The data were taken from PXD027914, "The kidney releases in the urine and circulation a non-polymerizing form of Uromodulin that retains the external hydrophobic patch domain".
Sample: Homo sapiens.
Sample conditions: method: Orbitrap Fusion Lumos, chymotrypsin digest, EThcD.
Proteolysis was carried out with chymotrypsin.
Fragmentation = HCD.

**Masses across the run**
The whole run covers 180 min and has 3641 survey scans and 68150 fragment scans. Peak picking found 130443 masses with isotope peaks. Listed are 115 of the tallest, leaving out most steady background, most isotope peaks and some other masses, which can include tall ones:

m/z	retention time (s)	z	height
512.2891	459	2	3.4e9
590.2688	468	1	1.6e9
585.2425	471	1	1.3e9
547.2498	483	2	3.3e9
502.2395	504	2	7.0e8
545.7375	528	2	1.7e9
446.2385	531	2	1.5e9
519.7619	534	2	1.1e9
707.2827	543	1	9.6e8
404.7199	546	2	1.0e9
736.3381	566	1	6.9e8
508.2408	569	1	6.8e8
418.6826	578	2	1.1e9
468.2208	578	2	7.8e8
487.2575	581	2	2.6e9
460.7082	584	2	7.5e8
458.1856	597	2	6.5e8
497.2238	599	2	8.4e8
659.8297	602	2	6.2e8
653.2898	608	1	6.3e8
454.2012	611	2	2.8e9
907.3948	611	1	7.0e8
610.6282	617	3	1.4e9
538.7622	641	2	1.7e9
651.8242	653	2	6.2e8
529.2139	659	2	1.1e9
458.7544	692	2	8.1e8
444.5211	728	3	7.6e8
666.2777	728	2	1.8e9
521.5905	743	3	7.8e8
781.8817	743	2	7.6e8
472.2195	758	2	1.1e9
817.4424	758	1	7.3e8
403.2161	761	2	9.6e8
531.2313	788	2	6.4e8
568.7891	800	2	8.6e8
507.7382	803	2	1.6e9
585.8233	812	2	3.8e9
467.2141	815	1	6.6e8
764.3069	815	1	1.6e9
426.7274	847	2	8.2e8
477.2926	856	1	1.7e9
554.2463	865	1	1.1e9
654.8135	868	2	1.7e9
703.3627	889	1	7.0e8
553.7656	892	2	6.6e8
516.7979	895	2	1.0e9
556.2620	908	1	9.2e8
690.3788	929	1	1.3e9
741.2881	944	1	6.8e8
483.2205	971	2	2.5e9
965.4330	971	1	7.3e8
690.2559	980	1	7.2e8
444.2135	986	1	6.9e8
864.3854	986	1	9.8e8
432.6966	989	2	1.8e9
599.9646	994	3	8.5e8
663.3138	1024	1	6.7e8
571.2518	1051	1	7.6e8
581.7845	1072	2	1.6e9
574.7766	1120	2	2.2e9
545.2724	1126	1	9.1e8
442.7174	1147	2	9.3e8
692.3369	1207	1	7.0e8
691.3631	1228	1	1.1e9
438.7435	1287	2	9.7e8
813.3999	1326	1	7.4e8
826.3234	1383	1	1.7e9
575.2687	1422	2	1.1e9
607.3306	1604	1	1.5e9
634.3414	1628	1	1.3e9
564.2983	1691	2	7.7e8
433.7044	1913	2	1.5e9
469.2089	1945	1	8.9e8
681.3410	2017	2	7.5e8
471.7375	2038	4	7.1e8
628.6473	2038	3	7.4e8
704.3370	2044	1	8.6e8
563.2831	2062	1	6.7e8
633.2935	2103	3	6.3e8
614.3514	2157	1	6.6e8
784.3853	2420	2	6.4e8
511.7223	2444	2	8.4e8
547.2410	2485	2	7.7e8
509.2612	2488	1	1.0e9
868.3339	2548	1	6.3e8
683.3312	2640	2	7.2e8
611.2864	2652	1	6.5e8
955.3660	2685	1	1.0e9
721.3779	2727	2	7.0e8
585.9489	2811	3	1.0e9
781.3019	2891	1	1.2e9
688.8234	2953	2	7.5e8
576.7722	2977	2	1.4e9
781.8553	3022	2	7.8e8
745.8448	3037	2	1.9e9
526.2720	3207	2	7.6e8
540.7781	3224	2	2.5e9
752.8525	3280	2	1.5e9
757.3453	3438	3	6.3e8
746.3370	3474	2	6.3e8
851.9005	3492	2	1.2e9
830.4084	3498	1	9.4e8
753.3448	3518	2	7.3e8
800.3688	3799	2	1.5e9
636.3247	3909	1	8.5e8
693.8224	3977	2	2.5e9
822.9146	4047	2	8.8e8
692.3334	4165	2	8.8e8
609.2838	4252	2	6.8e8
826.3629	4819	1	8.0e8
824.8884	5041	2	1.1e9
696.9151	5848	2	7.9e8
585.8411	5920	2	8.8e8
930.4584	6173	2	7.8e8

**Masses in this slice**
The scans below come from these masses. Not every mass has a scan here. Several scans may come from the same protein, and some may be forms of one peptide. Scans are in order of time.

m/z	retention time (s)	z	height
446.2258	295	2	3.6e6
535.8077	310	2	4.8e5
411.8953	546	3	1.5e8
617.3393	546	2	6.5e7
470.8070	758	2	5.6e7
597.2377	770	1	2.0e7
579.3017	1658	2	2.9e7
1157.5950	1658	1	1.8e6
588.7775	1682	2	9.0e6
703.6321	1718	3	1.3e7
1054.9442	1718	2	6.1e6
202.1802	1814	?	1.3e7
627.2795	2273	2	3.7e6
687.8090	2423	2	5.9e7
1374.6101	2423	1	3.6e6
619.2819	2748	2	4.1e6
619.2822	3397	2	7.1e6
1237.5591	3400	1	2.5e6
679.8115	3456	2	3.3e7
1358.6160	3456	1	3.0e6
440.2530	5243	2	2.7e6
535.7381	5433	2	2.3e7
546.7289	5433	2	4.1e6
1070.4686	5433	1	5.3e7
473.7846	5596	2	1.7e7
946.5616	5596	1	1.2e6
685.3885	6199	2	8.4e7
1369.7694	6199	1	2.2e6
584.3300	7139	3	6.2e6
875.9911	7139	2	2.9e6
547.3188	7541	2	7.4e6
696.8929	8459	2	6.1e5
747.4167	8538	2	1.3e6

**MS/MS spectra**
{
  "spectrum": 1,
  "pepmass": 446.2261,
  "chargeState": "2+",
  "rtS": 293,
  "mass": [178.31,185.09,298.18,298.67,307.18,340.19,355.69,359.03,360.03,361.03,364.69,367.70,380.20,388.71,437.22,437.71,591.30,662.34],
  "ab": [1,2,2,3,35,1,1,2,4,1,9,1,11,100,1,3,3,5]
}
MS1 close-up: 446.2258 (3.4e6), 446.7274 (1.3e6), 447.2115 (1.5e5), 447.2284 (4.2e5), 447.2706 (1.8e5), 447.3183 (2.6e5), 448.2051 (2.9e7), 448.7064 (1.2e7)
Peak labels:
m/z 340.19: y5++
m/z 388.71: y6++
m/z 355.69: b6++
m/z 591.30: y4-NH3+
m/z 662.34: y5-NH3+
m/z 380.20: y6-NH3++
m/z 185.09: a2+
m/z 437.22: precursor-H2O++
m/z 437.71: precursor-NH3++
Putative peptide: DPANRRY
How sure: high
Protein: Lysosomal alpha-glucosidase (GAA, P10253)

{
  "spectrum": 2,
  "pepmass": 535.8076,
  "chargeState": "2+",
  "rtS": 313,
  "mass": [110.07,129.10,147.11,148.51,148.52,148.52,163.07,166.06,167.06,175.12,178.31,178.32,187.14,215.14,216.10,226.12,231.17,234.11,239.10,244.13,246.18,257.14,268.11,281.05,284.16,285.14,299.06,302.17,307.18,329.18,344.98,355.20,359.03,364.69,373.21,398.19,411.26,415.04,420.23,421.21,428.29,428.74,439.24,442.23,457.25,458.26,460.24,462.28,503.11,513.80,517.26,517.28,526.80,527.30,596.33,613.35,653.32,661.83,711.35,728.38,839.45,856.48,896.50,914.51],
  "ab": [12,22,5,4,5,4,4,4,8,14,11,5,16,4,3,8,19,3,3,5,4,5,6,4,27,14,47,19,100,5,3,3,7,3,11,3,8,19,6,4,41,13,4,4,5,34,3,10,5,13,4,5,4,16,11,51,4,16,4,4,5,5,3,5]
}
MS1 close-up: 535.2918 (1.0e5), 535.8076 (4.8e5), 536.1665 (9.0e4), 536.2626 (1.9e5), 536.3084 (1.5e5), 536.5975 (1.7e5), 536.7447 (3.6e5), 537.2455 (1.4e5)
Peak labels:
m/z 175.12: y1+
m/z 613.35: y5+
m/z 307.18: y5++
m/z 728.38: y6+
m/z 364.69: y6++
m/z 856.48: y7+
m/z 428.74: y7++
m/z 215.14: b2+
m/z 458.26: b4+
m/z 896.50: b8+
m/z 596.33: y5-NH3+
m/z 711.35: y6-NH3+
m/z 839.45: y7-NH3+
m/z 420.23: y7-NH3++
m/z 187.14: a2+
m/z 526.80: precursor-H2O++
m/z 527.30: precursor-NH3++
m/z 244.13: internal-KD
m/z 439.24: internal-PANR
Putative peptide: TIKDPANRR
How sure: high
Protein: Lysosomal alpha-glucosidase (GAA, P10253)

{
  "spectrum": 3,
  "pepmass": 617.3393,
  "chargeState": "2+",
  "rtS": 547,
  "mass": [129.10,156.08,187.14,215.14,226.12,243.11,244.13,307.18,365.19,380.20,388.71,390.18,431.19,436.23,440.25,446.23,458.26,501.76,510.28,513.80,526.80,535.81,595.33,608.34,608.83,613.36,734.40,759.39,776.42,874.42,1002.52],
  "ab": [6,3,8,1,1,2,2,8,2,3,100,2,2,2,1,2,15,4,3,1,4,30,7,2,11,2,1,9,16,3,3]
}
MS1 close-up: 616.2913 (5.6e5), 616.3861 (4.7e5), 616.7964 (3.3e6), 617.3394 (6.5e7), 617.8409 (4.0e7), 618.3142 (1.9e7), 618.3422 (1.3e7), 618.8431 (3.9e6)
Compared with scan 2, this peptide measures about 163.06 Da heavier. Shared peaks include scan 2's b2+ and b4+. Moved by the same mass, divided by the ion's charge: scan 2's y5+ to 776.42 (y6+ here), y5++ to 388.71 (y6++ here), y6++ to 446.23 (y7++ here), y7++ to 510.28 (y8++ here).
Peak labels:
m/z 776.42: y6+
m/z 388.71: y6++
m/z 446.23: y7++
m/z 510.28: y8++
m/z 215.14: b2+
m/z 458.26: b4+
m/z 526.80: b9++
m/z 759.39: y6-NH3+
m/z 380.20: y6-NH3++
m/z 874.42: y7-NH3+
m/z 1002.52: y8-NH3+
m/z 501.76: y8-NH3++
m/z 440.25: b4-H2O+
m/z 187.14: a2+
m/z 608.83: precursor-NH3++
m/z 244.13: internal-KD
Putative peptide: TIKDPANRRY
How sure: high
Protein: Lysosomal alpha-glucosidase (GAA, P10253)

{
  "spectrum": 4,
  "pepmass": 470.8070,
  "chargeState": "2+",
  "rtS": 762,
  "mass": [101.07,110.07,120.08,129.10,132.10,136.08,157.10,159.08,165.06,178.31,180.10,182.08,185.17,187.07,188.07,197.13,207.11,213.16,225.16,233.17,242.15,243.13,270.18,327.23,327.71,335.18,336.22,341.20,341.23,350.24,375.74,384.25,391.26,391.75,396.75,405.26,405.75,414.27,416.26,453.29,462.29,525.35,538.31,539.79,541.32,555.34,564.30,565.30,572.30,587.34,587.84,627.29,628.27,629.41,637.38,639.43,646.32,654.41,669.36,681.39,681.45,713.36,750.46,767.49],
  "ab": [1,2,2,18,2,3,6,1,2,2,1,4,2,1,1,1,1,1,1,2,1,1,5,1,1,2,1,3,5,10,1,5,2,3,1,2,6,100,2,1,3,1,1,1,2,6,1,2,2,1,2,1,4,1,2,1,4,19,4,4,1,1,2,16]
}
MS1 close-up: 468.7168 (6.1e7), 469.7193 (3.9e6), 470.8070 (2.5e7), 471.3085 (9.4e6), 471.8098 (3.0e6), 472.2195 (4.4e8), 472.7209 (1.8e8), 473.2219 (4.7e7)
Peak labels:
m/z 132.10: y1+
m/z 416.26: y3+
m/z 336.22: y5++
m/z 157.10: b2+
m/z 270.18: b3+
m/z 525.35: b5+
m/z 681.45: b6+
m/z 341.23: b6++
m/z 405.26: b7++
m/z 242.15: y2-H2O+
m/z 243.13: y2-NH3+
m/z 555.34: y4-NH3+
m/z 654.41: y5-NH3+
m/z 327.71: y5-NH3++
m/z 767.49: y6-NH3+
m/z 384.25: y6-NH3++
m/z 396.75: b7-NH3++
m/z 129.10: a2+
m/z 462.29: precursor-NH3++
m/z 101.07: imm. Q
Putative peptide: GVIVRRQL
How sure: medium
Protein: Lysosomal alpha-glucosidase (GAA, P10253), if the peptide is right

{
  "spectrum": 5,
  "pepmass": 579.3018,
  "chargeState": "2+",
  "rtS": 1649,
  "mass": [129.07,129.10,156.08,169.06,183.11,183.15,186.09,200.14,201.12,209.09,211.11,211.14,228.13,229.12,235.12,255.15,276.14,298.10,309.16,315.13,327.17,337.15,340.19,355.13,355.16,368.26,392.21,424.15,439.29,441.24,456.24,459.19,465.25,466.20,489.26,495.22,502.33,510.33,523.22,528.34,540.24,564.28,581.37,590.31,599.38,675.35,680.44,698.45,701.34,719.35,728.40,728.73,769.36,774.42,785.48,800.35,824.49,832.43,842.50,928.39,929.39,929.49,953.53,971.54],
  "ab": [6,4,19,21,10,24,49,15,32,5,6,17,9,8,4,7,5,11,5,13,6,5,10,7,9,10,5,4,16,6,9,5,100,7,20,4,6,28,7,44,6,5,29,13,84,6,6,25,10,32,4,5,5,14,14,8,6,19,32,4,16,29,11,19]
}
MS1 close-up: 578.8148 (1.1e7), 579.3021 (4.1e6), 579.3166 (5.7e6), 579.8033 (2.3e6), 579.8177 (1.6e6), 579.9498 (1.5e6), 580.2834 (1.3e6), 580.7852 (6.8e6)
Peak labels:
m/z 156.08: y1+
m/z 255.15: y2+
m/z 392.21: y3+
m/z 489.26: y4+
m/z 590.31: y5+
m/z 719.35: y6+
m/z 832.43: y7+
m/z 929.49: y8+
m/z 465.25: y8++
m/z 229.12: b2+
m/z 701.34: y6-H2O+
m/z 456.24: y8-H2O++
m/z 211.11: b2-H2O+
m/z 201.12: a2+
m/z 340.19: internal-PLE
m/z 441.24: internal-PLET
m/z 675.35: internal-PLETPH
Putative peptide: EVPLETPHVH
How sure: high
Protein: Lysosomal alpha-glucosidase (GAA, P10253)

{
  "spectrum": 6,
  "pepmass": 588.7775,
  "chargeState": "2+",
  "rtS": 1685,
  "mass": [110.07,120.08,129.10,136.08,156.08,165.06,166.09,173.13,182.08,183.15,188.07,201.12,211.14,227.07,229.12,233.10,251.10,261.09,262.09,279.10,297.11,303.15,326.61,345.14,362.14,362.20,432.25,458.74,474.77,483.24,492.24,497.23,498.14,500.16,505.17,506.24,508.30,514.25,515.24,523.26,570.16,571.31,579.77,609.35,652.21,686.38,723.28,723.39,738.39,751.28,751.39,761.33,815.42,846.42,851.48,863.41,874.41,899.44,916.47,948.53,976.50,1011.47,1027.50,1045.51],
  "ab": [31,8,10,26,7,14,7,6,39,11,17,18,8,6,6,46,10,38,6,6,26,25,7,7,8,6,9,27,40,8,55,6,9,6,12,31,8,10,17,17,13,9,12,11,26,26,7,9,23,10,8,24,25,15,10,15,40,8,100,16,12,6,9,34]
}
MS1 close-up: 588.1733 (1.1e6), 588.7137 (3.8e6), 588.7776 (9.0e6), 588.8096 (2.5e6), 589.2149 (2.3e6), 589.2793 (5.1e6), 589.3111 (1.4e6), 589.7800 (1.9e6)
Peak labels:
m/z 166.09: y1+
m/z 303.15: y2+
m/z 686.38: y5+
m/z 815.42: y6+
m/z 916.47: y7+
m/z 458.74: y7++
m/z 1045.51: y8+
m/z 523.26: y8++
m/z 261.09: b2+
m/z 362.14: b3+
m/z 761.33: b6+
m/z 874.41: b7+
m/z 1011.47: b8+
m/z 506.24: b8++
m/z 899.44: y7-NH3+
m/z 1027.50: y8-H2O+
m/z 514.25: y8-H2O++
m/z 497.23: b8-H2O++
m/z 233.10: a2+
m/z 846.42: a7+
m/z 579.77: precursor-H2O++
m/z 345.14: internal-TEN
m/z 110.07: imm. H
m/z 120.08: imm. F
Putative peptide: METENRLHF
How sure: high
Protein: Lysosomal alpha-glucosidase (GAA, P10253)

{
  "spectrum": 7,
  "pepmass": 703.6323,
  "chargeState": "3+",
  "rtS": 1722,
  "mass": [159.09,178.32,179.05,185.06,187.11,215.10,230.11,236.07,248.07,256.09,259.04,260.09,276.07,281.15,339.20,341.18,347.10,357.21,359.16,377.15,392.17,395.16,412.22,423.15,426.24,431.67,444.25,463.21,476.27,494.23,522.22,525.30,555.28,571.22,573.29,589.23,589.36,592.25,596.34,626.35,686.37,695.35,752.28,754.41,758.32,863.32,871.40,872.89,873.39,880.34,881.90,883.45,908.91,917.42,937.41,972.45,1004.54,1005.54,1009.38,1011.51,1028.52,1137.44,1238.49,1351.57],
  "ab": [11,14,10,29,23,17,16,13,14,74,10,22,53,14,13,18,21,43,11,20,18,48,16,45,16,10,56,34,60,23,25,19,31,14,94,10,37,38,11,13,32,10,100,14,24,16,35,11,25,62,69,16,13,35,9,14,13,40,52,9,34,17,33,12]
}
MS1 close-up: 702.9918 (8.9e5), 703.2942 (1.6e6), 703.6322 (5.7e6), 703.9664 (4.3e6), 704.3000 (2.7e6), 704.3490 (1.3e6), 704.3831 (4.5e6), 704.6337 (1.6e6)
Peak labels:
m/z 179.05: y1+
m/z 236.07: y2+
m/z 392.17: y3+
m/z 463.21: y4+
m/z 592.25: y5+
m/z 752.28: y6+
m/z 880.34: y7+
m/z 1009.38: y8+
m/z 1137.44: y9+
m/z 1238.49: y10+
m/z 1351.57: y11+
m/z 881.90: y15++
m/z 917.42: y16++
m/z 276.07: b2+
m/z 347.10: b3+
m/z 758.32: b7+
m/z 871.40: b8+
m/z 972.45: b9+
m/z 937.41: b16++
m/z 863.32: y7-NH3+
m/z 431.67: y7-H2O++
m/z 872.89: y15-H2O++
m/z 873.39: y15-NH3++
m/z 908.91: y16-NH3++
m/z 248.07: a2+
m/z 230.11: internal-TQ
m/z 341.18: internal-PDK
m/z 359.16: internal-TQE
m/z 412.22: internal-APDK
m/z 525.30: internal-PDKAI
m/z 626.35: internal-PDKAIT
Putative peptide: DC[Carbamidomethyl]APDKAITQEQC[Carbamidomethyl]EARGC[Carbamidomethyl]
How sure: high
Protein: Lysosomal alpha-glucosidase (GAA, P10253)

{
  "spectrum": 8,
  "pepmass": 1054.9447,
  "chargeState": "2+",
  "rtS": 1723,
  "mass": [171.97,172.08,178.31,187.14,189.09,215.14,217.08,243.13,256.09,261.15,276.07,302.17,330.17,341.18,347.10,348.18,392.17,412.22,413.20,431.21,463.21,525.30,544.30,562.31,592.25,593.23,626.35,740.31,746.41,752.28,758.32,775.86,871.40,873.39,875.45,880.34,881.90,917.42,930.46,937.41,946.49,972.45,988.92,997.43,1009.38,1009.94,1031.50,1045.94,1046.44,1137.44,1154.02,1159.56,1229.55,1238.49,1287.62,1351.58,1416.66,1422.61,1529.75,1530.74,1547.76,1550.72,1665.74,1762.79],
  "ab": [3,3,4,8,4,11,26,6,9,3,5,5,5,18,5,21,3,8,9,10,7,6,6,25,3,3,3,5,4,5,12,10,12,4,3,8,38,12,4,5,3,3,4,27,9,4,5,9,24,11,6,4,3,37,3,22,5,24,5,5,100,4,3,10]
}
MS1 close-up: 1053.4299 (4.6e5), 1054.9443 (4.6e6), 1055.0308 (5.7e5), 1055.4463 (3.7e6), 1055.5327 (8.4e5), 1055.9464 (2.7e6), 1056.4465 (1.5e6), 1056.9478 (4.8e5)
The same neutral mass as scan 7, at another charge and at about the same time. Shared peaks include scan 7's y6+, y7+, y8+, y9+, y10+, y11+, y15++ and y16++.
Peak labels:
m/z 392.17: y3+
m/z 463.21: y4+
m/z 592.25: y5+
m/z 752.28: y6+
m/z 880.34: y7+
m/z 1009.38: y8+
m/z 1137.44: y9+
m/z 1238.49: y10+
m/z 1351.58: y11+
m/z 1422.61: y12+
m/z 1550.72: y13+
m/z 775.86: y13++
m/z 1665.74: y14+
m/z 1762.79: y15+
m/z 881.90: y15++
m/z 917.42: y16++
m/z 997.43: y17++
m/z 276.07: b2+
m/z 347.10: b3+
m/z 758.32: b7+
m/z 871.40: b8+
m/z 972.45: b9+
m/z 1229.55: b11+
m/z 937.41: b16++
m/z 873.39: y15-NH3++
m/z 988.92: y17-NH3++
m/z 740.31: b7-H2O+
m/z 1045.94: precursor-H2O++
m/z 1046.44: precursor-NH3++
m/z 187.14: internal-IT-CO
m/z 215.14: internal-IT
m/z 341.18: internal-PDK
m/z 412.22: internal-APDK
m/z 525.30: internal-PDKAI
m/z 626.35: internal-PDKAIT
Putative peptide: DC[Carbamidomethyl]APDKAITQEQC[Carbamidomethyl]EARGC[Carbamidomethyl]
How sure: high
Protein: Lysosomal alpha-glucosidase (GAA, P10253)

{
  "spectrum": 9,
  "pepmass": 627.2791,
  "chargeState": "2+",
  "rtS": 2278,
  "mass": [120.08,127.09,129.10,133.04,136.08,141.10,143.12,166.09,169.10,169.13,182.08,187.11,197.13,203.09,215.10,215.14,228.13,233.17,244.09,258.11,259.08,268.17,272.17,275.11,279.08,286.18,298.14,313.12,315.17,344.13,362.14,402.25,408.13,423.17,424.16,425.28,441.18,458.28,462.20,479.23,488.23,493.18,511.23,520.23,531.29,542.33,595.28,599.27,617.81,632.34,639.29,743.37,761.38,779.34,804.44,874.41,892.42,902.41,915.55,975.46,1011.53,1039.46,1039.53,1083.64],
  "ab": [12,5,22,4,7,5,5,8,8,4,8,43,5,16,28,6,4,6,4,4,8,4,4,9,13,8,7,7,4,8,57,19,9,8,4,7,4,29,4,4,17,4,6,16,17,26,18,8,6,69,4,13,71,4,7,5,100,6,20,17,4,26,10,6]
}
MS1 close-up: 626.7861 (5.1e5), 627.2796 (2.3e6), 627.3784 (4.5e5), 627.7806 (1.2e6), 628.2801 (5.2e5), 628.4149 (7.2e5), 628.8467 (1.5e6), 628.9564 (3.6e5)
Peak labels:
m/z 402.25: y3+
m/z 531.29: y4+
m/z 632.34: y5+
m/z 761.38: y6+
m/z 892.42: y7+
m/z 1039.46: y8+
m/z 520.23: y8++
m/z 215.10: b2+
m/z 362.14: b3+
m/z 493.18: b4+
m/z 743.37: y6-H2O+
m/z 874.41: y7-H2O+
m/z 975.46: y8-CH4SO+
m/z 488.23: y8-CH4SO++
m/z 511.23: y8-H2O++
m/z 298.14: b3-CH4SO+
m/z 344.13: b3-H2O+
m/z 187.11: a2+
m/z 595.28: precursor-CH4SO++
m/z 244.09: internal-EN
m/z 279.08: internal-M[Oxidation]M
m/z 408.13: internal-M[Oxidation]ME
Putative peptide: DVM[Oxidation]METENRL
How sure: high
Protein: Lysosomal alpha-glucosidase (GAA, P10253)

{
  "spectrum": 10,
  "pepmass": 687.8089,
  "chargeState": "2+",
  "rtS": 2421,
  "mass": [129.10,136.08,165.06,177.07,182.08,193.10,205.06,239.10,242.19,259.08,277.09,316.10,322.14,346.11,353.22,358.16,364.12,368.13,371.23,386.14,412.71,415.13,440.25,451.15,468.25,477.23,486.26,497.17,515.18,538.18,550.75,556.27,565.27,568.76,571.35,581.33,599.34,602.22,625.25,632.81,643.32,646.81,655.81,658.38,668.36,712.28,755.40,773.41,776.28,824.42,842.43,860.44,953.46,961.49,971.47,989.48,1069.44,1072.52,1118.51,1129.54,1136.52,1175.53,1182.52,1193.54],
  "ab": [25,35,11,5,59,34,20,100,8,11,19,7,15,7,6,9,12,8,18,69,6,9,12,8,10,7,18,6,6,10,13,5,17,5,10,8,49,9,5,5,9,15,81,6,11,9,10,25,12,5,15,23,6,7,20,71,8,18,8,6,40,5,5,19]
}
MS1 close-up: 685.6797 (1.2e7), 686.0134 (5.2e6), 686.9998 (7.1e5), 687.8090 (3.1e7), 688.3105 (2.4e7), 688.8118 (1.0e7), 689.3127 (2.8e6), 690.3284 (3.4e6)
Peak labels:
m/z 182.08: y1+
m/z 239.10: y2+
m/z 386.14: y3+
m/z 515.18: y4+
m/z 602.22: y5+
m/z 776.28: y7+
m/z 242.19: b2+
m/z 371.23: b3+
m/z 486.26: b4+
m/z 599.34: b5+
m/z 773.41: b7+
m/z 860.44: b8+
m/z 989.48: b9+
m/z 1136.52: b10+
m/z 568.76: b10++
m/z 1193.54: b11+
m/z 322.14: y3-CH4SO+
m/z 368.13: y3-H2O+
m/z 497.17: y4-H2O+
m/z 625.25: y6-CH4SO+
m/z 712.28: y7-CH4SO+
m/z 1069.44: y10-CH4SO+
m/z 1182.52: y11-CH4SO+
m/z 353.22: b3-H2O+
m/z 468.25: b4-H2O+
m/z 581.33: b5-H2O+
m/z 668.36: b6-H2O+
m/z 755.40: b7-H2O+
m/z 842.43: b8-H2O+
m/z 971.47: b9-H2O+
m/z 1072.52: b10-CH4SO+
m/z 1118.51: b10-H2O+
m/z 1129.54: b11-CH4SO+
m/z 1175.53: b11-H2O+
m/z 571.35: a5+
m/z 961.49: a9+
m/z 655.81: precursor-CH4SO++
m/z 177.07: internal-M[Oxidation]G-CO
m/z 205.06: internal-M[Oxidation]G
m/z 259.08: internal-EM[Oxidation]-H2O
m/z 277.09: internal-EM[Oxidation]
m/z 346.11: internal-SEM[Oxidation]-H2O
m/z 358.16: internal-LEN[Deamidated]
m/z 364.12: internal-SEM[Oxidation]
m/z 451.15: internal-SSEM[Oxidation]
m/z 136.08: imm. Y
Putative peptide: KLEN[Deamidated]LSSSEM[Oxidation]GY
How sure: high
Protein: Lysosomal alpha-glucosidase (GAA, P10253)

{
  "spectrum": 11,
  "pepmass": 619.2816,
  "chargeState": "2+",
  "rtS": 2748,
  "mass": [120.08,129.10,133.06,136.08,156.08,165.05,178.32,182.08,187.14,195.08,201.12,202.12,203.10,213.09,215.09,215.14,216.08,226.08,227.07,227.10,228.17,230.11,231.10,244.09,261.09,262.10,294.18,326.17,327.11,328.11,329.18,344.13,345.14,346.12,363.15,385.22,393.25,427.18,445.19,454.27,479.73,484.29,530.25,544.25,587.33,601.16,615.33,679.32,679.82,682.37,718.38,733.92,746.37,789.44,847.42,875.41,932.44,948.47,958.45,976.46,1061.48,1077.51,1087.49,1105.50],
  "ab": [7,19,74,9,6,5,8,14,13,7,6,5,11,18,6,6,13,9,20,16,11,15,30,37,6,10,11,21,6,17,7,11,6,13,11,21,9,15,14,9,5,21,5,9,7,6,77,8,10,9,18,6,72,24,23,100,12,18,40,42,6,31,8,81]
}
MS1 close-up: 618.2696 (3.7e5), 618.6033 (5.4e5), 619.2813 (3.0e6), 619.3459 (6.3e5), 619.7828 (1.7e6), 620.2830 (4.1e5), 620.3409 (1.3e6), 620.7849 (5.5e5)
Peak labels:
m/z 133.06: y1+
m/z 262.10: y2+
m/z 363.15: y3+
m/z 385.22: b3+
m/z 484.29: b4+
m/z 615.33: b5+
m/z 746.37: b6+
m/z 875.41: b7+
m/z 976.46: b8+
m/z 1105.50: b9+
m/z 244.09: y2-H2O+
m/z 345.14: y3-H2O+
m/z 346.12: y3-NH3+
m/z 958.45: b8-H2O+
m/z 479.73: b8-H2O++
m/z 1087.49: b9-H2O+
m/z 544.25: b9-H2O++
m/z 587.33: a5+
m/z 718.38: a6+
m/z 847.42: a7+
m/z 948.47: a8+
m/z 1077.51: a9+
m/z 203.10: internal-ET-CO
m/z 213.09: internal-ET-H2O
m/z 231.10: internal-ET
m/z 261.09: internal-ME
Putative peptide: RLDVMMETEN
How sure: high
Protein: Lysosomal alpha-glucosidase (GAA, P10253)

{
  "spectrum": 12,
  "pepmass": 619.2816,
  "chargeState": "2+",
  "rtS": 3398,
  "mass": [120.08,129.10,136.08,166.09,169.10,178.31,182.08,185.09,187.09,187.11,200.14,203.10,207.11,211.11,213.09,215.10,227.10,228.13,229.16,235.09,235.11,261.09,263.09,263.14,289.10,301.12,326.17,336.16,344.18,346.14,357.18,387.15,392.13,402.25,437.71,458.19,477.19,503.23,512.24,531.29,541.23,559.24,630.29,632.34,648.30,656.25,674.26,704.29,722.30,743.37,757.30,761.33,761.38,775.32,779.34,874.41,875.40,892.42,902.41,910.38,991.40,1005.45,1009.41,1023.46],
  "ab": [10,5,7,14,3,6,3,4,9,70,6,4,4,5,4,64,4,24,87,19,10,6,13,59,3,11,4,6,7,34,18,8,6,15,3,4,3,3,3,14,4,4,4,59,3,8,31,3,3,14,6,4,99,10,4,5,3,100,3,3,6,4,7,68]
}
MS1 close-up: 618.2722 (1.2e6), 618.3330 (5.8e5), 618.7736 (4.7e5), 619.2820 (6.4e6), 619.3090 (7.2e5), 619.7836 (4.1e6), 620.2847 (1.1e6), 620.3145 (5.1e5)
Relative to scan 9, the neutral mass is about 15.99 Da lighter. The peaks in common include scan 9's b2+, y3+, y4+, y5+, y6+ and y7+. Moved by the same mass, divided by the ion's charge: scan 9's b3+ to 346.14, b4+ to 477.19, y8+ to 1023.46, y8++ to 512.24.
Peak labels:
m/z 402.25: y3+
m/z 531.29: y4+
m/z 632.34: y5+
m/z 761.38: y6+
m/z 892.42: y7+
m/z 1023.46: y8+
m/z 512.24: y8++
m/z 215.10: b2+
m/z 346.14: b3+
m/z 477.19: b4+
m/z 743.37: y6-H2O+
m/z 874.41: y7-H2O+
m/z 875.40: y7-NH3+
m/z 437.71: y7-H2O++
m/z 1005.45: y8-H2O+
m/z 503.23: y8-H2O++
m/z 187.11: a2+
m/z 235.09: internal-MM-CO
m/z 261.09: internal-ME
m/z 263.09: internal-MM
m/z 392.13: internal-MME
Putative peptide: DVMMETENRL
How sure: high
Protein: Lysosomal alpha-glucosidase (GAA, P10253)

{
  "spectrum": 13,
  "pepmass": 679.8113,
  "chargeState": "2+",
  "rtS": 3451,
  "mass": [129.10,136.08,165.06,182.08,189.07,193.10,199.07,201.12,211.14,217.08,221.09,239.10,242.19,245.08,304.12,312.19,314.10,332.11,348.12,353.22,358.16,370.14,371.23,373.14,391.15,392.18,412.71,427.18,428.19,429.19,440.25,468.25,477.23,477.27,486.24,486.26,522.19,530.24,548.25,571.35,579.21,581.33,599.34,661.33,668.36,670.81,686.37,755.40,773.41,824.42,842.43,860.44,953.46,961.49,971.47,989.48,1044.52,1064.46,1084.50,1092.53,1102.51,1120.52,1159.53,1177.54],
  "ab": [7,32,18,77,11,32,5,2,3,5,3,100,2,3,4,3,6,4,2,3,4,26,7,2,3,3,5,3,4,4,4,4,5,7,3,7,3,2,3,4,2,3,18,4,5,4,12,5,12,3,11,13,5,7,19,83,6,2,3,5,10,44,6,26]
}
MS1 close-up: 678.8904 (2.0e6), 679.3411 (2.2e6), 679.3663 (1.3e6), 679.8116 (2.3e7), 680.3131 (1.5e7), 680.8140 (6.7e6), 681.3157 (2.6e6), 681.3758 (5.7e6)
Relative to scan 10, the neutral mass is about 16.00 Da lighter. The peaks in common include scan 10's b3+, b4+, b5+, b7+, b8+, b9+, y1+ and y2+. Moved by the same mass: that scan's b10+ to 1120.52, b11+ to 1177.54, y3+ to 370.14.
Peak labels:
m/z 182.08: y1+
m/z 239.10: y2+
m/z 370.14: y3+
m/z 242.19: b2+
m/z 371.23: b3+
m/z 486.26: b4+
m/z 599.34: b5+
m/z 686.37: b6+
m/z 773.41: b7+
m/z 860.44: b8+
m/z 989.48: b9+
m/z 1120.52: b10+
m/z 1177.54: b11+
m/z 221.09: y2-H2O+
m/z 353.22: b3-H2O+
m/z 468.25: b4-H2O+
m/z 581.33: b5-H2O+
m/z 668.36: b6-H2O+
m/z 755.40: b7-H2O+
m/z 842.43: b8-H2O+
m/z 971.47: b9-H2O+
m/z 486.24: b9-H2O++
m/z 1102.51: b10-H2O+
m/z 1159.53: b11-H2O+
m/z 571.35: a5+
m/z 961.49: a9+
m/z 1092.53: a10+
m/z 670.81: precursor-H2O++
m/z 189.07: internal-MG
m/z 199.07: internal-SE-H2O
m/z 201.12: internal-LS
m/z 217.08: internal-SE
m/z 245.08: internal-EN[Deamidated]
m/z 304.12: internal-SSE
m/z 348.12: internal-SEM
m/z 358.16: internal-LEN[Deamidated]
m/z 391.15: internal-SSSE
m/z 136.08: imm. Y
Putative peptide: KLEN[Deamidated]LSSSEMGY
How sure: high
Protein: Lysosomal alpha-glucosidase (GAA, P10253)

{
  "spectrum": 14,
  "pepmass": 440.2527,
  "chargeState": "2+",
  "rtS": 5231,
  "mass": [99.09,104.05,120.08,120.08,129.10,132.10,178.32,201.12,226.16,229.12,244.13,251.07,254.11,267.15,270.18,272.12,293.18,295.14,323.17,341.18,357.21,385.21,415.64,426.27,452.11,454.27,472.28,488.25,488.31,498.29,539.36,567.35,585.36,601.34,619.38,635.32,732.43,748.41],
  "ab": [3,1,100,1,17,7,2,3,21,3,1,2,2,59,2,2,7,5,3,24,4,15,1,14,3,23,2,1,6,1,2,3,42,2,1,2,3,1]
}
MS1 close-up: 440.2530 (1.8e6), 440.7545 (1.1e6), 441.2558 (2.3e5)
Peak labels:
m/z 132.10: y1+
m/z 488.31: y4+
m/z 585.36: y5+
m/z 293.18: y5++
m/z 732.43: y6+
m/z 295.14: b2+
m/z 635.32: b5+
m/z 748.41: b6+
m/z 567.35: y5-H2O+
m/z 267.15: a2+
m/z 201.12: internal-DI-CO
m/z 226.16: internal-PK
m/z 229.12: internal-DI
m/z 244.13: internal-KD
m/z 341.18: internal-PKD
m/z 357.21: internal-KDI
m/z 454.27: internal-PKDI
m/z 488.25: internal-FPKD
m/z 120.08: imm. F
Putative peptide: FFPKDIL
How sure: high
Protein: Lysosomal alpha-glucosidase (GAA, P10253)

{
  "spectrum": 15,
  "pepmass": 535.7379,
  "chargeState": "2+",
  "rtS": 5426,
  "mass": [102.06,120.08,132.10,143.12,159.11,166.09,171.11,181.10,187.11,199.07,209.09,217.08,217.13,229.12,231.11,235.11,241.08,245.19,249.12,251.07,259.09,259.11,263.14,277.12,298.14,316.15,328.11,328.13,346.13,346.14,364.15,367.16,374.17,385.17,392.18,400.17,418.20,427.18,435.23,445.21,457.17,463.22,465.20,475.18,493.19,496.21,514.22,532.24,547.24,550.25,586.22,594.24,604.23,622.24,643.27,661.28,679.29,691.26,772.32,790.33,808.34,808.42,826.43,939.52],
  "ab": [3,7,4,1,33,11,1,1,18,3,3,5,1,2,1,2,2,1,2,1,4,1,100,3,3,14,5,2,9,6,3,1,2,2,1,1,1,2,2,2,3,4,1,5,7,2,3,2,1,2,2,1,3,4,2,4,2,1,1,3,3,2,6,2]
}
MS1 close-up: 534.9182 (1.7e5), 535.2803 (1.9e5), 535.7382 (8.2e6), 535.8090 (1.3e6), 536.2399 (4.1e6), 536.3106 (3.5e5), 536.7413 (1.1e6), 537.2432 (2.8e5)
Peak labels:
m/z 166.09: y1+
m/z 263.14: y2+
m/z 392.18: y3+
m/z 187.11: b2+
m/z 316.15: b3+
m/z 463.22: b4+
m/z 550.25: b5+
m/z 679.29: b6+
m/z 808.34: b7+
m/z 374.17: y3-H2O+
m/z 298.14: b3-H2O+
m/z 445.21: b4-H2O+
m/z 532.24: b5-H2O+
m/z 661.28: b6-H2O+
m/z 790.33: b7-H2O+
m/z 159.11: a2+
m/z 435.23: a4+
m/z 199.07: internal-SE-H2O
m/z 217.08: internal-SE
m/z 229.12: internal-VE
m/z 235.11: internal-FS
m/z 241.08: internal-EE-H2O
m/z 249.12: internal-EF-CO
m/z 259.09: internal-EE
m/z 259.11: internal-EF-H2O
m/z 277.12: internal-EF
m/z 328.11: internal-SEE-H2O
m/z 346.13: internal-SEE
m/z 346.14: internal-EFS-H2O
m/z 364.15: internal-EFS
m/z 493.19: internal-EFSE
m/z 102.06: imm. E
m/z 120.08: imm. F
Putative peptide: SVEFSEEPF
How sure: high
Protein: Lysosomal alpha-glucosidase (GAA, P10253)

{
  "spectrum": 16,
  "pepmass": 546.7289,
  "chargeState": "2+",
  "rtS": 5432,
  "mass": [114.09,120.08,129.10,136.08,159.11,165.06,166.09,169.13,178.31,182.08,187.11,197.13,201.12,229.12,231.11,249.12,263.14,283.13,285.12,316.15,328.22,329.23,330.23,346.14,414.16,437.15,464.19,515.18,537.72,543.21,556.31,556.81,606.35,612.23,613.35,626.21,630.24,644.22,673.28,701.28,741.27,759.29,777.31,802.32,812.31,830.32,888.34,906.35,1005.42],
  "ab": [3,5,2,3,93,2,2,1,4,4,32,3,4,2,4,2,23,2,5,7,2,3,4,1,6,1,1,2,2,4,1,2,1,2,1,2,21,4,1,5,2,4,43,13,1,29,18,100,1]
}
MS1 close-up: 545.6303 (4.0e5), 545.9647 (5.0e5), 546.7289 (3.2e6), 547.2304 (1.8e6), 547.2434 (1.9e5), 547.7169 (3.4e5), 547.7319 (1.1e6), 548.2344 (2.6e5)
Against scan 15, this peptide measures about 21.98 Da heavier. Shared peaks include that scan's b2+, b3+, y1+ and y2+. Shifted by that mass: that scan's b7+ to 830.32, y3+ to 414.16.
Peak labels:
m/z 166.09: y1+
m/z 263.14: y2+
m/z 414.16: y3+
m/z 543.21: y4+
m/z 630.24: y5+
m/z 777.31: y6+
m/z 906.35: y7+
m/z 1005.42: y8+
m/z 187.11: b2+
m/z 316.15: b3+
m/z 830.32: b7+
m/z 612.23: y5-H2O+
m/z 888.34: y7-H2O+
m/z 812.31: b7-H2O+
m/z 159.11: a2+
m/z 802.32: a7+
m/z 201.12: internal-VE-CO
m/z 229.12: internal-VE
m/z 515.18: internal-FSEE[Cation:Na]
m/z 120.08: imm. F
Putative peptide: SVEFSEEPF, carrying a sodium ion in place of a proton (+21.982 Da) at an undetermined site
How sure: fairly high
Protein: Lysosomal alpha-glucosidase (GAA, P10253)

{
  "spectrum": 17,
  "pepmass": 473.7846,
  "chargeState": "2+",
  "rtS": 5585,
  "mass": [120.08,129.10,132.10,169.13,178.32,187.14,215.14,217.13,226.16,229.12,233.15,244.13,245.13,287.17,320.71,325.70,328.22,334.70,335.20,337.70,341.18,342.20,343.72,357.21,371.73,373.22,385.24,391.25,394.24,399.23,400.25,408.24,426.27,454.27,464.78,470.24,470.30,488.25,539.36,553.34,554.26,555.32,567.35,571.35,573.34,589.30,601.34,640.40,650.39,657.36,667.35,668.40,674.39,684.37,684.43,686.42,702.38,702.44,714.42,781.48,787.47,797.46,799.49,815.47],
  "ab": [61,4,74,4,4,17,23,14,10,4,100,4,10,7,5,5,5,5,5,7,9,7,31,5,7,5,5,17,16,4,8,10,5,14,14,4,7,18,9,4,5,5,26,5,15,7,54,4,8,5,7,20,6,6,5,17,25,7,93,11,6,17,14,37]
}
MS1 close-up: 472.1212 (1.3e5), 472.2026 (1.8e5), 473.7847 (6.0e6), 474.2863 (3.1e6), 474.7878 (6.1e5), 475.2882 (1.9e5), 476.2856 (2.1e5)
Peak labels:
m/z 132.10: y1+
m/z 233.15: y2+
m/z 702.44: y6+
m/z 799.49: y7+
m/z 400.25: y7++
m/z 245.13: b2+
m/z 373.22: b3+
m/z 488.25: b4+
m/z 601.34: b5+
m/z 714.42: b6+
m/z 815.47: b7+
m/z 408.24: b7++
m/z 215.14: y2-H2O+
m/z 328.22: y3-H2O+
m/z 684.43: y6-H2O+
m/z 781.48: y7-H2O+
m/z 391.25: y7-H2O++
m/z 470.24: b4-H2O+
m/z 797.46: b7-H2O+
m/z 399.23: b7-H2O++
m/z 217.13: a2+
m/z 573.34: a5+
m/z 686.42: a6+
m/z 787.47: a7+
m/z 464.78: precursor-H2O++
m/z 226.16: internal-PK
m/z 229.12: internal-DI
m/z 244.13: internal-KD
m/z 341.18: internal-PKD
m/z 342.20: internal-DIL
m/z 357.21: internal-KDI
m/z 454.27: internal-PKDI
m/z 470.30: internal-KDIL
m/z 567.35: internal-PKDIL
m/z 668.40: internal-PKDILT
m/z 120.08: imm. F
Putative peptide: FPKDILTL
How sure: high
Protein: Lysosomal alpha-glucosidase (GAA, P10253)

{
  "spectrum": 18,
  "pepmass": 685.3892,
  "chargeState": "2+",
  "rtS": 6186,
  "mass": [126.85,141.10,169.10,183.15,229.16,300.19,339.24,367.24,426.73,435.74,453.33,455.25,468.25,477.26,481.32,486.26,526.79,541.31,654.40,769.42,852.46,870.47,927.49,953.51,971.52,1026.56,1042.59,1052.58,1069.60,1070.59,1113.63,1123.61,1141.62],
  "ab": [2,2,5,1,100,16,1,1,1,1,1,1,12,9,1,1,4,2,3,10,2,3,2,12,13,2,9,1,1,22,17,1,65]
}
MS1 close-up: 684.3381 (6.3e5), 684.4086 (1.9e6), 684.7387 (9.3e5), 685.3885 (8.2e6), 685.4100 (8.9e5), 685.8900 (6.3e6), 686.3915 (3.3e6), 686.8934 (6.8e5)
Peak labels:
m/z 229.16: y2+
m/z 300.19: y3+
m/z 541.31: b5+
m/z 654.40: b6+
m/z 769.42: b7+
m/z 870.47: b8+
m/z 435.74: b8++
m/z 971.52: b9+
m/z 486.26: b9++
m/z 1070.59: b10+
m/z 1141.62: b11+
m/z 852.46: b8-H2O+
m/z 426.73: b8-H2O++
m/z 953.51: b9-H2O+
m/z 477.26: b9-H2O++
m/z 1052.58: b10-H2O+
m/z 526.79: b10-H2O++
m/z 1123.61: b11-H2O+
m/z 1042.59: a10+
m/z 1113.63: a11+
m/z 141.10: internal-AP-CO
m/z 169.10: internal-AP
Putative peptide: DGRVLLN[Deamidated]TTVAPL
How sure: high
Protein: Lysosomal alpha-glucosidase (GAA, P10253)

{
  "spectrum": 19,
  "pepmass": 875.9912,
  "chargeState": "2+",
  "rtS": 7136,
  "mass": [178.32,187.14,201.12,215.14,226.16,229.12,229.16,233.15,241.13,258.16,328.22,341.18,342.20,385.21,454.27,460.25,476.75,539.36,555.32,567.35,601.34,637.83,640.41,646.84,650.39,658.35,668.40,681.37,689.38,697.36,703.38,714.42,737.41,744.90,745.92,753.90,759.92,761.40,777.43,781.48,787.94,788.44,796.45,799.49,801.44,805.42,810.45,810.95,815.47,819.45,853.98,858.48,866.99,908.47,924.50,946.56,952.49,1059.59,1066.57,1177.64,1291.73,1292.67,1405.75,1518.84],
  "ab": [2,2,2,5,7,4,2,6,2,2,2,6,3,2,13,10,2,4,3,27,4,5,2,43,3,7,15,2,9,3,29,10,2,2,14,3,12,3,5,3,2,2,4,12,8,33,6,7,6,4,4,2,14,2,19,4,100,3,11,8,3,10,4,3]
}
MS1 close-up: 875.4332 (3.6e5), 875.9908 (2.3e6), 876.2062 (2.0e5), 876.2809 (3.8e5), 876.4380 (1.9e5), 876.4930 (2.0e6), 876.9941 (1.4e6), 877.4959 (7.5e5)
Against scan 17, this peptide measures about 804.41 Da heavier. Recurring here: that scan's y2+ and y7+. Shifted by that mass, divided by the ion's charge: scan 17's b3+ to 1177.64 (b10+ here), b4+ to 1292.67 (b11+ here), b5+ to 1405.75 (b12+ here), b6+ to 1518.84 (b13+ here), b7++ to 810.45 (b14++ here).
Peak labels:
m/z 233.15: y2+
m/z 799.49: y7+
m/z 946.56: y8+
m/z 1291.73: y11+
m/z 258.16: b2+
m/z 460.25: b4+
m/z 658.35: b6+
m/z 805.42: b7+
m/z 952.49: b8+
m/z 476.75: b8++
m/z 1177.64: b10+
m/z 1292.67: b11+
m/z 646.84: b11++
m/z 1405.75: b12+
m/z 703.38: b12++
m/z 1518.84: b13+
m/z 759.92: b13++
m/z 810.45: b14++
m/z 215.14: y2-H2O+
m/z 328.22: y3-H2O+
m/z 781.48: y7-H2O+
m/z 241.13: b2-NH3+
m/z 637.83: b11-H2O++
m/z 801.44: b14-H2O++
m/z 777.43: a7+
m/z 924.50: a8+
m/z 866.99: precursor-H2O++
m/z 201.12: internal-DI-CO
m/z 226.16: internal-PK
m/z 229.12: internal-DI
m/z 341.18: internal-PKD
m/z 342.20: internal-DIL
m/z 454.27: internal-PKDI
m/z 567.35: internal-PKDIL
m/z 668.40: internal-PKDILT
m/z 810.95: b14++ 13C
Putative peptide: TRTTPTFFPKDILTL
How sure: high
Protein: Lysosomal alpha-glucosidase (GAA, P10253)

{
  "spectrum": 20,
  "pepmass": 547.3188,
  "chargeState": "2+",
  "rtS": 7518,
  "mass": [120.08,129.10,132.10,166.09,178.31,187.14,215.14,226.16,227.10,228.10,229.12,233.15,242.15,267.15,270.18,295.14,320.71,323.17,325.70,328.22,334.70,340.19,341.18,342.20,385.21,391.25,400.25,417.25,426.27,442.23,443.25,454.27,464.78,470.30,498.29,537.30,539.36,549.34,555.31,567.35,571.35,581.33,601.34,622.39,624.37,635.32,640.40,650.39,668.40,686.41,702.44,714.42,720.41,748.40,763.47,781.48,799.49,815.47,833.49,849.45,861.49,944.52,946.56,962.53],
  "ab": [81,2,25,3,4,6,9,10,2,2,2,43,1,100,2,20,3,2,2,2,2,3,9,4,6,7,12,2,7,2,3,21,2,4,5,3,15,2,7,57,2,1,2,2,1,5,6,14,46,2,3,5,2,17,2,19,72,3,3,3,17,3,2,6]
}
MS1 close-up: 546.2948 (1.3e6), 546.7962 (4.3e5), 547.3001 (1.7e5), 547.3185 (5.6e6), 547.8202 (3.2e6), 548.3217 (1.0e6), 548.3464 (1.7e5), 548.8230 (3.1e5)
Compared with scan 17, the neutral mass is about 147.07 Da heavier. Shared peaks include scan 17's y1+, y2+, y6+, y7+ and y7++. Shifted by that mass: that scan's b4+ to 635.32 (b5+ here), b5+ to 748.40 (b6+ here), b6+ to 861.49 (b7+ here), b7+ to 962.53 (b8+ here).
Peak labels:
m/z 132.10: y1+
m/z 233.15: y2+
m/z 702.44: y6+
m/z 799.49: y7+
m/z 400.25: y7++
m/z 946.56: y8+
m/z 295.14: b2+
m/z 635.32: b5+
m/z 748.40: b6+
m/z 861.49: b7+
m/z 962.53: b8+
m/z 215.14: y2-H2O+
m/z 328.22: y3-H2O+
m/z 781.48: y7-H2O+
m/z 391.25: y7-H2O++
m/z 464.78: y8-H2O++
m/z 944.52: b8-H2O+
m/z 267.15: a2+
m/z 720.41: a6+
m/z 833.49: a7+
m/z 226.16: internal-PK
m/z 229.12: internal-DI
m/z 341.18: internal-PKD
m/z 342.20: internal-DIL
m/z 443.25: internal-DILT
m/z 454.27: internal-PKDI
m/z 470.30: internal-KDIL
m/z 567.35: internal-PKDIL
m/z 668.40: internal-PKDILT
m/z 120.08: imm. F
Putative peptide: FFPKDILTL
How sure: high
Protein: Lysosomal alpha-glucosidase (GAA, P10253)

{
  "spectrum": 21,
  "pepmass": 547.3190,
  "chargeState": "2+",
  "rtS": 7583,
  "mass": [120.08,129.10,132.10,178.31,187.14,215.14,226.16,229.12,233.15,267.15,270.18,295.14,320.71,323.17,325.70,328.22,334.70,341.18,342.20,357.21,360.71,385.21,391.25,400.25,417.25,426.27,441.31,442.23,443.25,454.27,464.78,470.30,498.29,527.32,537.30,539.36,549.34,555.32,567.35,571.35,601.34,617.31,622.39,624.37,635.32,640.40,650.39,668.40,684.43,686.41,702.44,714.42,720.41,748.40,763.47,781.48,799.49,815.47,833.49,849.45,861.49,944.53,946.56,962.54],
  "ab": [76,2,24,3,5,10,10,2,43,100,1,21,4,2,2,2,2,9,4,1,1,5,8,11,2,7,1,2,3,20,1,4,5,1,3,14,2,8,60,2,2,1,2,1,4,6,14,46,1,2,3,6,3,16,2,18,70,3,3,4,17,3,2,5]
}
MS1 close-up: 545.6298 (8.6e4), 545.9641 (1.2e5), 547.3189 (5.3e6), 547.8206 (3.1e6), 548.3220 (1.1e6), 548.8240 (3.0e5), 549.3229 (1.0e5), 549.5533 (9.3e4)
Same precursor as scan 20. Recurring here: that scan's b7+, b8+, y1+, y2+, y6+, y7+, y7++ and y8+.
Peak labels:
m/z 132.10: y1+
m/z 233.15: y2+
m/z 702.44: y6+
m/z 799.49: y7+
m/z 400.25: y7++
m/z 946.56: y8+
m/z 295.14: b2+
m/z 635.32: b5+
m/z 748.40: b6+
m/z 861.49: b7+
m/z 962.54: b8+
m/z 215.14: y2-H2O+
m/z 328.22: y3-H2O+
m/z 441.31: y4-H2O+
m/z 684.43: y6-H2O+
m/z 781.48: y7-H2O+
m/z 391.25: y7-H2O++
m/z 464.78: y8-H2O++
m/z 617.31: b5-H2O+
m/z 944.53: b8-H2O+
m/z 267.15: a2+
m/z 720.41: a6+
m/z 833.49: a7+
m/z 226.16: internal-PK
m/z 229.12: internal-DI
m/z 341.18: internal-PKD
m/z 342.20: internal-DIL
m/z 357.21: internal-KDI
m/z 443.25: internal-DILT
m/z 454.27: internal-PKDI
m/z 470.30: internal-KDIL
m/z 567.35: internal-PKDIL
m/z 668.40: internal-PKDILT
m/z 120.08: imm. F
Putative peptide: FFPKDILTL
How sure: high
Protein: Lysosomal alpha-glucosidase (GAA, P10253)

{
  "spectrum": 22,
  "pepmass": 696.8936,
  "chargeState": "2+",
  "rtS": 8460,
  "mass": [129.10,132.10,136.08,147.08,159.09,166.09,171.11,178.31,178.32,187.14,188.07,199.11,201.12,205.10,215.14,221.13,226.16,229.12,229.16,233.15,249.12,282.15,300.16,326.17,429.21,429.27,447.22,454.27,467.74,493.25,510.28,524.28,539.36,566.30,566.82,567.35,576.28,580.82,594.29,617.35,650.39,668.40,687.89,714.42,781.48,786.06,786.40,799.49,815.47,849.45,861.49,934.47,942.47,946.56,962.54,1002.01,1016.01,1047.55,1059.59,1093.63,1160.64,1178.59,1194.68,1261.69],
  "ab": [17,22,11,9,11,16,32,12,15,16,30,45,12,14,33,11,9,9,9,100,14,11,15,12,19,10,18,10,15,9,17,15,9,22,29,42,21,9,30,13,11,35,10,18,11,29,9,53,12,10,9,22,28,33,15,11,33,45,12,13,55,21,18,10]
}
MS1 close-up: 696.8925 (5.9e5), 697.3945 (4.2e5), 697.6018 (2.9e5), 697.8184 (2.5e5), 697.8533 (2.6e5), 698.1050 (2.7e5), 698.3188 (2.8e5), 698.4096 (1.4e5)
Relative to scan 21, this peptide measures about 299.15 Da heavier. Recurring here: that scan's y1+, y2+, y7+ and y8+. Shifted by that mass: scan 21's b2+ to 594.29 (b5+ here), b5+ to 934.47 (b8+ here), b6+ to 1047.55 (b9+ here), b7+ to 1160.64 (b10+ here), b8+ to 1261.69 (b11+ here).
Peak labels:
m/z 132.10: y1+
m/z 233.15: y2+
m/z 799.49: y7+
m/z 946.56: y8+
m/z 1093.63: y9+
m/z 1194.68: y10+
m/z 199.11: b2+
m/z 300.16: b3+
m/z 447.22: b4+
m/z 594.29: b5+
m/z 934.47: b8+
m/z 467.74: b8++
m/z 1047.55: b9+
m/z 524.28: b9++
m/z 1160.64: b10+
m/z 580.82: b10++
m/z 1261.69: b11+
m/z 215.14: y2-H2O+
m/z 781.48: y7-H2O+
m/z 282.15: b3-H2O+
m/z 429.21: b4-H2O+
m/z 576.28: b5-H2O+
m/z 171.11: a2+
m/z 566.30: a5+
m/z 687.89: precursor-H2O++
m/z 201.12: internal-DI-CO
m/z 221.13: internal-TF-CO
m/z 226.16: internal-PK
m/z 229.12: internal-DI
m/z 249.12: internal-TF
m/z 454.27: internal-PKDI
m/z 493.25: internal-PTFF
m/z 567.35: internal-PKDIL
m/z 668.40: internal-PKDILT
Putative peptide: TPTFFPKDILTL
How sure: high
Protein: Lysosomal alpha-glucosidase (GAA, P10253)

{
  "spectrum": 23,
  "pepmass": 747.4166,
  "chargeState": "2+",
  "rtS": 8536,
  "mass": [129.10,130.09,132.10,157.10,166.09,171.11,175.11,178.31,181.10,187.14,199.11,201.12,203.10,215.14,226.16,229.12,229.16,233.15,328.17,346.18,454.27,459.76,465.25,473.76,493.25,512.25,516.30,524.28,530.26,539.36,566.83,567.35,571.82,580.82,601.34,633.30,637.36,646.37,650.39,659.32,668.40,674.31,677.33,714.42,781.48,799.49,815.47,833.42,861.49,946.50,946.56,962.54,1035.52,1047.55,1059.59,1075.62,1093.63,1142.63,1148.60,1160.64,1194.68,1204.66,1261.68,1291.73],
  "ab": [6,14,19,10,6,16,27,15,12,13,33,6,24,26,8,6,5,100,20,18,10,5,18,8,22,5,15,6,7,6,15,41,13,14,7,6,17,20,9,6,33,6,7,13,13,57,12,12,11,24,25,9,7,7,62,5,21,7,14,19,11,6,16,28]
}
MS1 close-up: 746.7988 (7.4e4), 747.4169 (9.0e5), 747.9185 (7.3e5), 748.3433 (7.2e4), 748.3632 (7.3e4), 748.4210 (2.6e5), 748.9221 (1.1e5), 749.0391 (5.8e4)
Relative to scan 22, the neutral mass is about 101.05 Da heavier. Recurring here: scan 22's y1+, y2+, y7+, y8+, y9+ and y10+. Shifted by that mass: that scan's b8+ to 1035.52 (b9+ here), b9+ to 1148.60 (b10+ here), b10+ to 1261.68 (b11+ here).
Peak labels:
m/z 132.10: y1+
m/z 233.15: y2+
m/z 799.49: y7+
m/z 946.56: y8+
m/z 1093.63: y9+
m/z 1194.68: y10+
m/z 1291.73: y11+
m/z 646.37: y11++
m/z 203.10: b2+
m/z 1035.52: b9+
m/z 1148.60: b10+
m/z 1261.68: b11+
m/z 215.14: y2-H2O+
m/z 781.48: y7-H2O+
m/z 1075.62: y9-H2O+
m/z 637.36: y11-H2O++
m/z 530.26: b5-H2O+
m/z 677.33: b6-H2O+
m/z 175.11: a2+
m/z 171.11: internal-TP-CO
m/z 181.10: internal-TP-H2O
m/z 199.11: internal-TP
m/z 201.12: internal-DI-CO
m/z 226.16: internal-PK
m/z 229.12: internal-DI
m/z 328.17: internal-PTF-H2O
m/z 346.18: internal-PTF
m/z 454.27: internal-PKDI
m/z 493.25: internal-PTFF
m/z 567.35: internal-PKDIL
m/z 668.40: internal-PKDILT
Putative peptide: TTPTFFPKDILTL
How sure: high
Protein: Lysosomal alpha-glucosidase (GAA, P10253)

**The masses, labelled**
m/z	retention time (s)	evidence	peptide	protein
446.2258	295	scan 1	DPANRRY	GAA
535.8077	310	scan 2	TIKDPANRR	GAA
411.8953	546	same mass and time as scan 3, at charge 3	TIKDPANRRY	GAA
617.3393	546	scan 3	TIKDPANRRY	GAA
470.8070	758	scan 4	GVIVRRQL (uncertain)	GAA, if the peptide is right
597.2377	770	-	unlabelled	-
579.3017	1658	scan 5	EVPLETPHVH	GAA
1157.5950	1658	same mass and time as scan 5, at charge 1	EVPLETPHVH	GAA
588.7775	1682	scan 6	METENRLHF	GAA
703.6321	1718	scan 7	DC[Carbamidomethyl]APDKAITQEQC[Carbamidomethyl]EARGC[Carbamidomethyl]	GAA
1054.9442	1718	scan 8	DC[Carbamidomethyl]APDKAITQEQC[Carbamidomethyl]EARGC[Carbamidomethyl]	GAA
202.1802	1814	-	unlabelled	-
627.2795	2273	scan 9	DVM[Oxidation]METENRL	GAA
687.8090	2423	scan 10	KLEN[Deamidated]LSSSEM[Oxidation]GY	GAA
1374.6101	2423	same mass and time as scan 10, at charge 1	KLEN[Deamidated]LSSSEM[Oxidation]GY	GAA
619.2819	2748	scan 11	RLDVMMETEN	GAA
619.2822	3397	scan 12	DVMMETENRL	GAA
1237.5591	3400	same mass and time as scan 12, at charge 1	DVMMETENRL	GAA
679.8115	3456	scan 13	KLEN[Deamidated]LSSSEMGY	GAA
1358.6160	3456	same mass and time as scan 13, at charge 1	KLEN[Deamidated]LSSSEMGY	GAA
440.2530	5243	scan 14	FFPKDIL	GAA
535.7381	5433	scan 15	SVEFSEEPF	GAA
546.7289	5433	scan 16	SVEFSEEPF and a sodium ion in place of a proton (+21.982 Da), position not fixed by the fragments	GAA
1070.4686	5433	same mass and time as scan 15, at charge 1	SVEFSEEPF	GAA
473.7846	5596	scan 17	FPKDILTL	GAA
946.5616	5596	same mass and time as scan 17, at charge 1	FPKDILTL	GAA
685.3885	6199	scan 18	DGRVLLN[Deamidated]TTVAPL	GAA
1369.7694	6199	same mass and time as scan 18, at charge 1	DGRVLLN[Deamidated]TTVAPL	GAA
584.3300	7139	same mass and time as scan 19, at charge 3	TRTTPTFFPKDILTL	GAA
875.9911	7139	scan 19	TRTTPTFFPKDILTL	GAA
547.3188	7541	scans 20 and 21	FFPKDILTL	GAA
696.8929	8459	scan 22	TPTFFPKDILTL	GAA
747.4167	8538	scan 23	TTPTFFPKDILTL	GAA

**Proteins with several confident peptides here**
- Scans 1, 2, 3, 5, 6, 7, 8, 9, 10, 11, 12, 13, 14, 15, 16, 17, 18, 19, 20, 21, 22 and 23: 17 peptides of Lysosomal alpha-glucosidase (GAA, P10253). These scans cover residues 91-108, 137-148, 153-201, 210-218 and 227-239 of its 952 residues. Scan 4 may belong here too.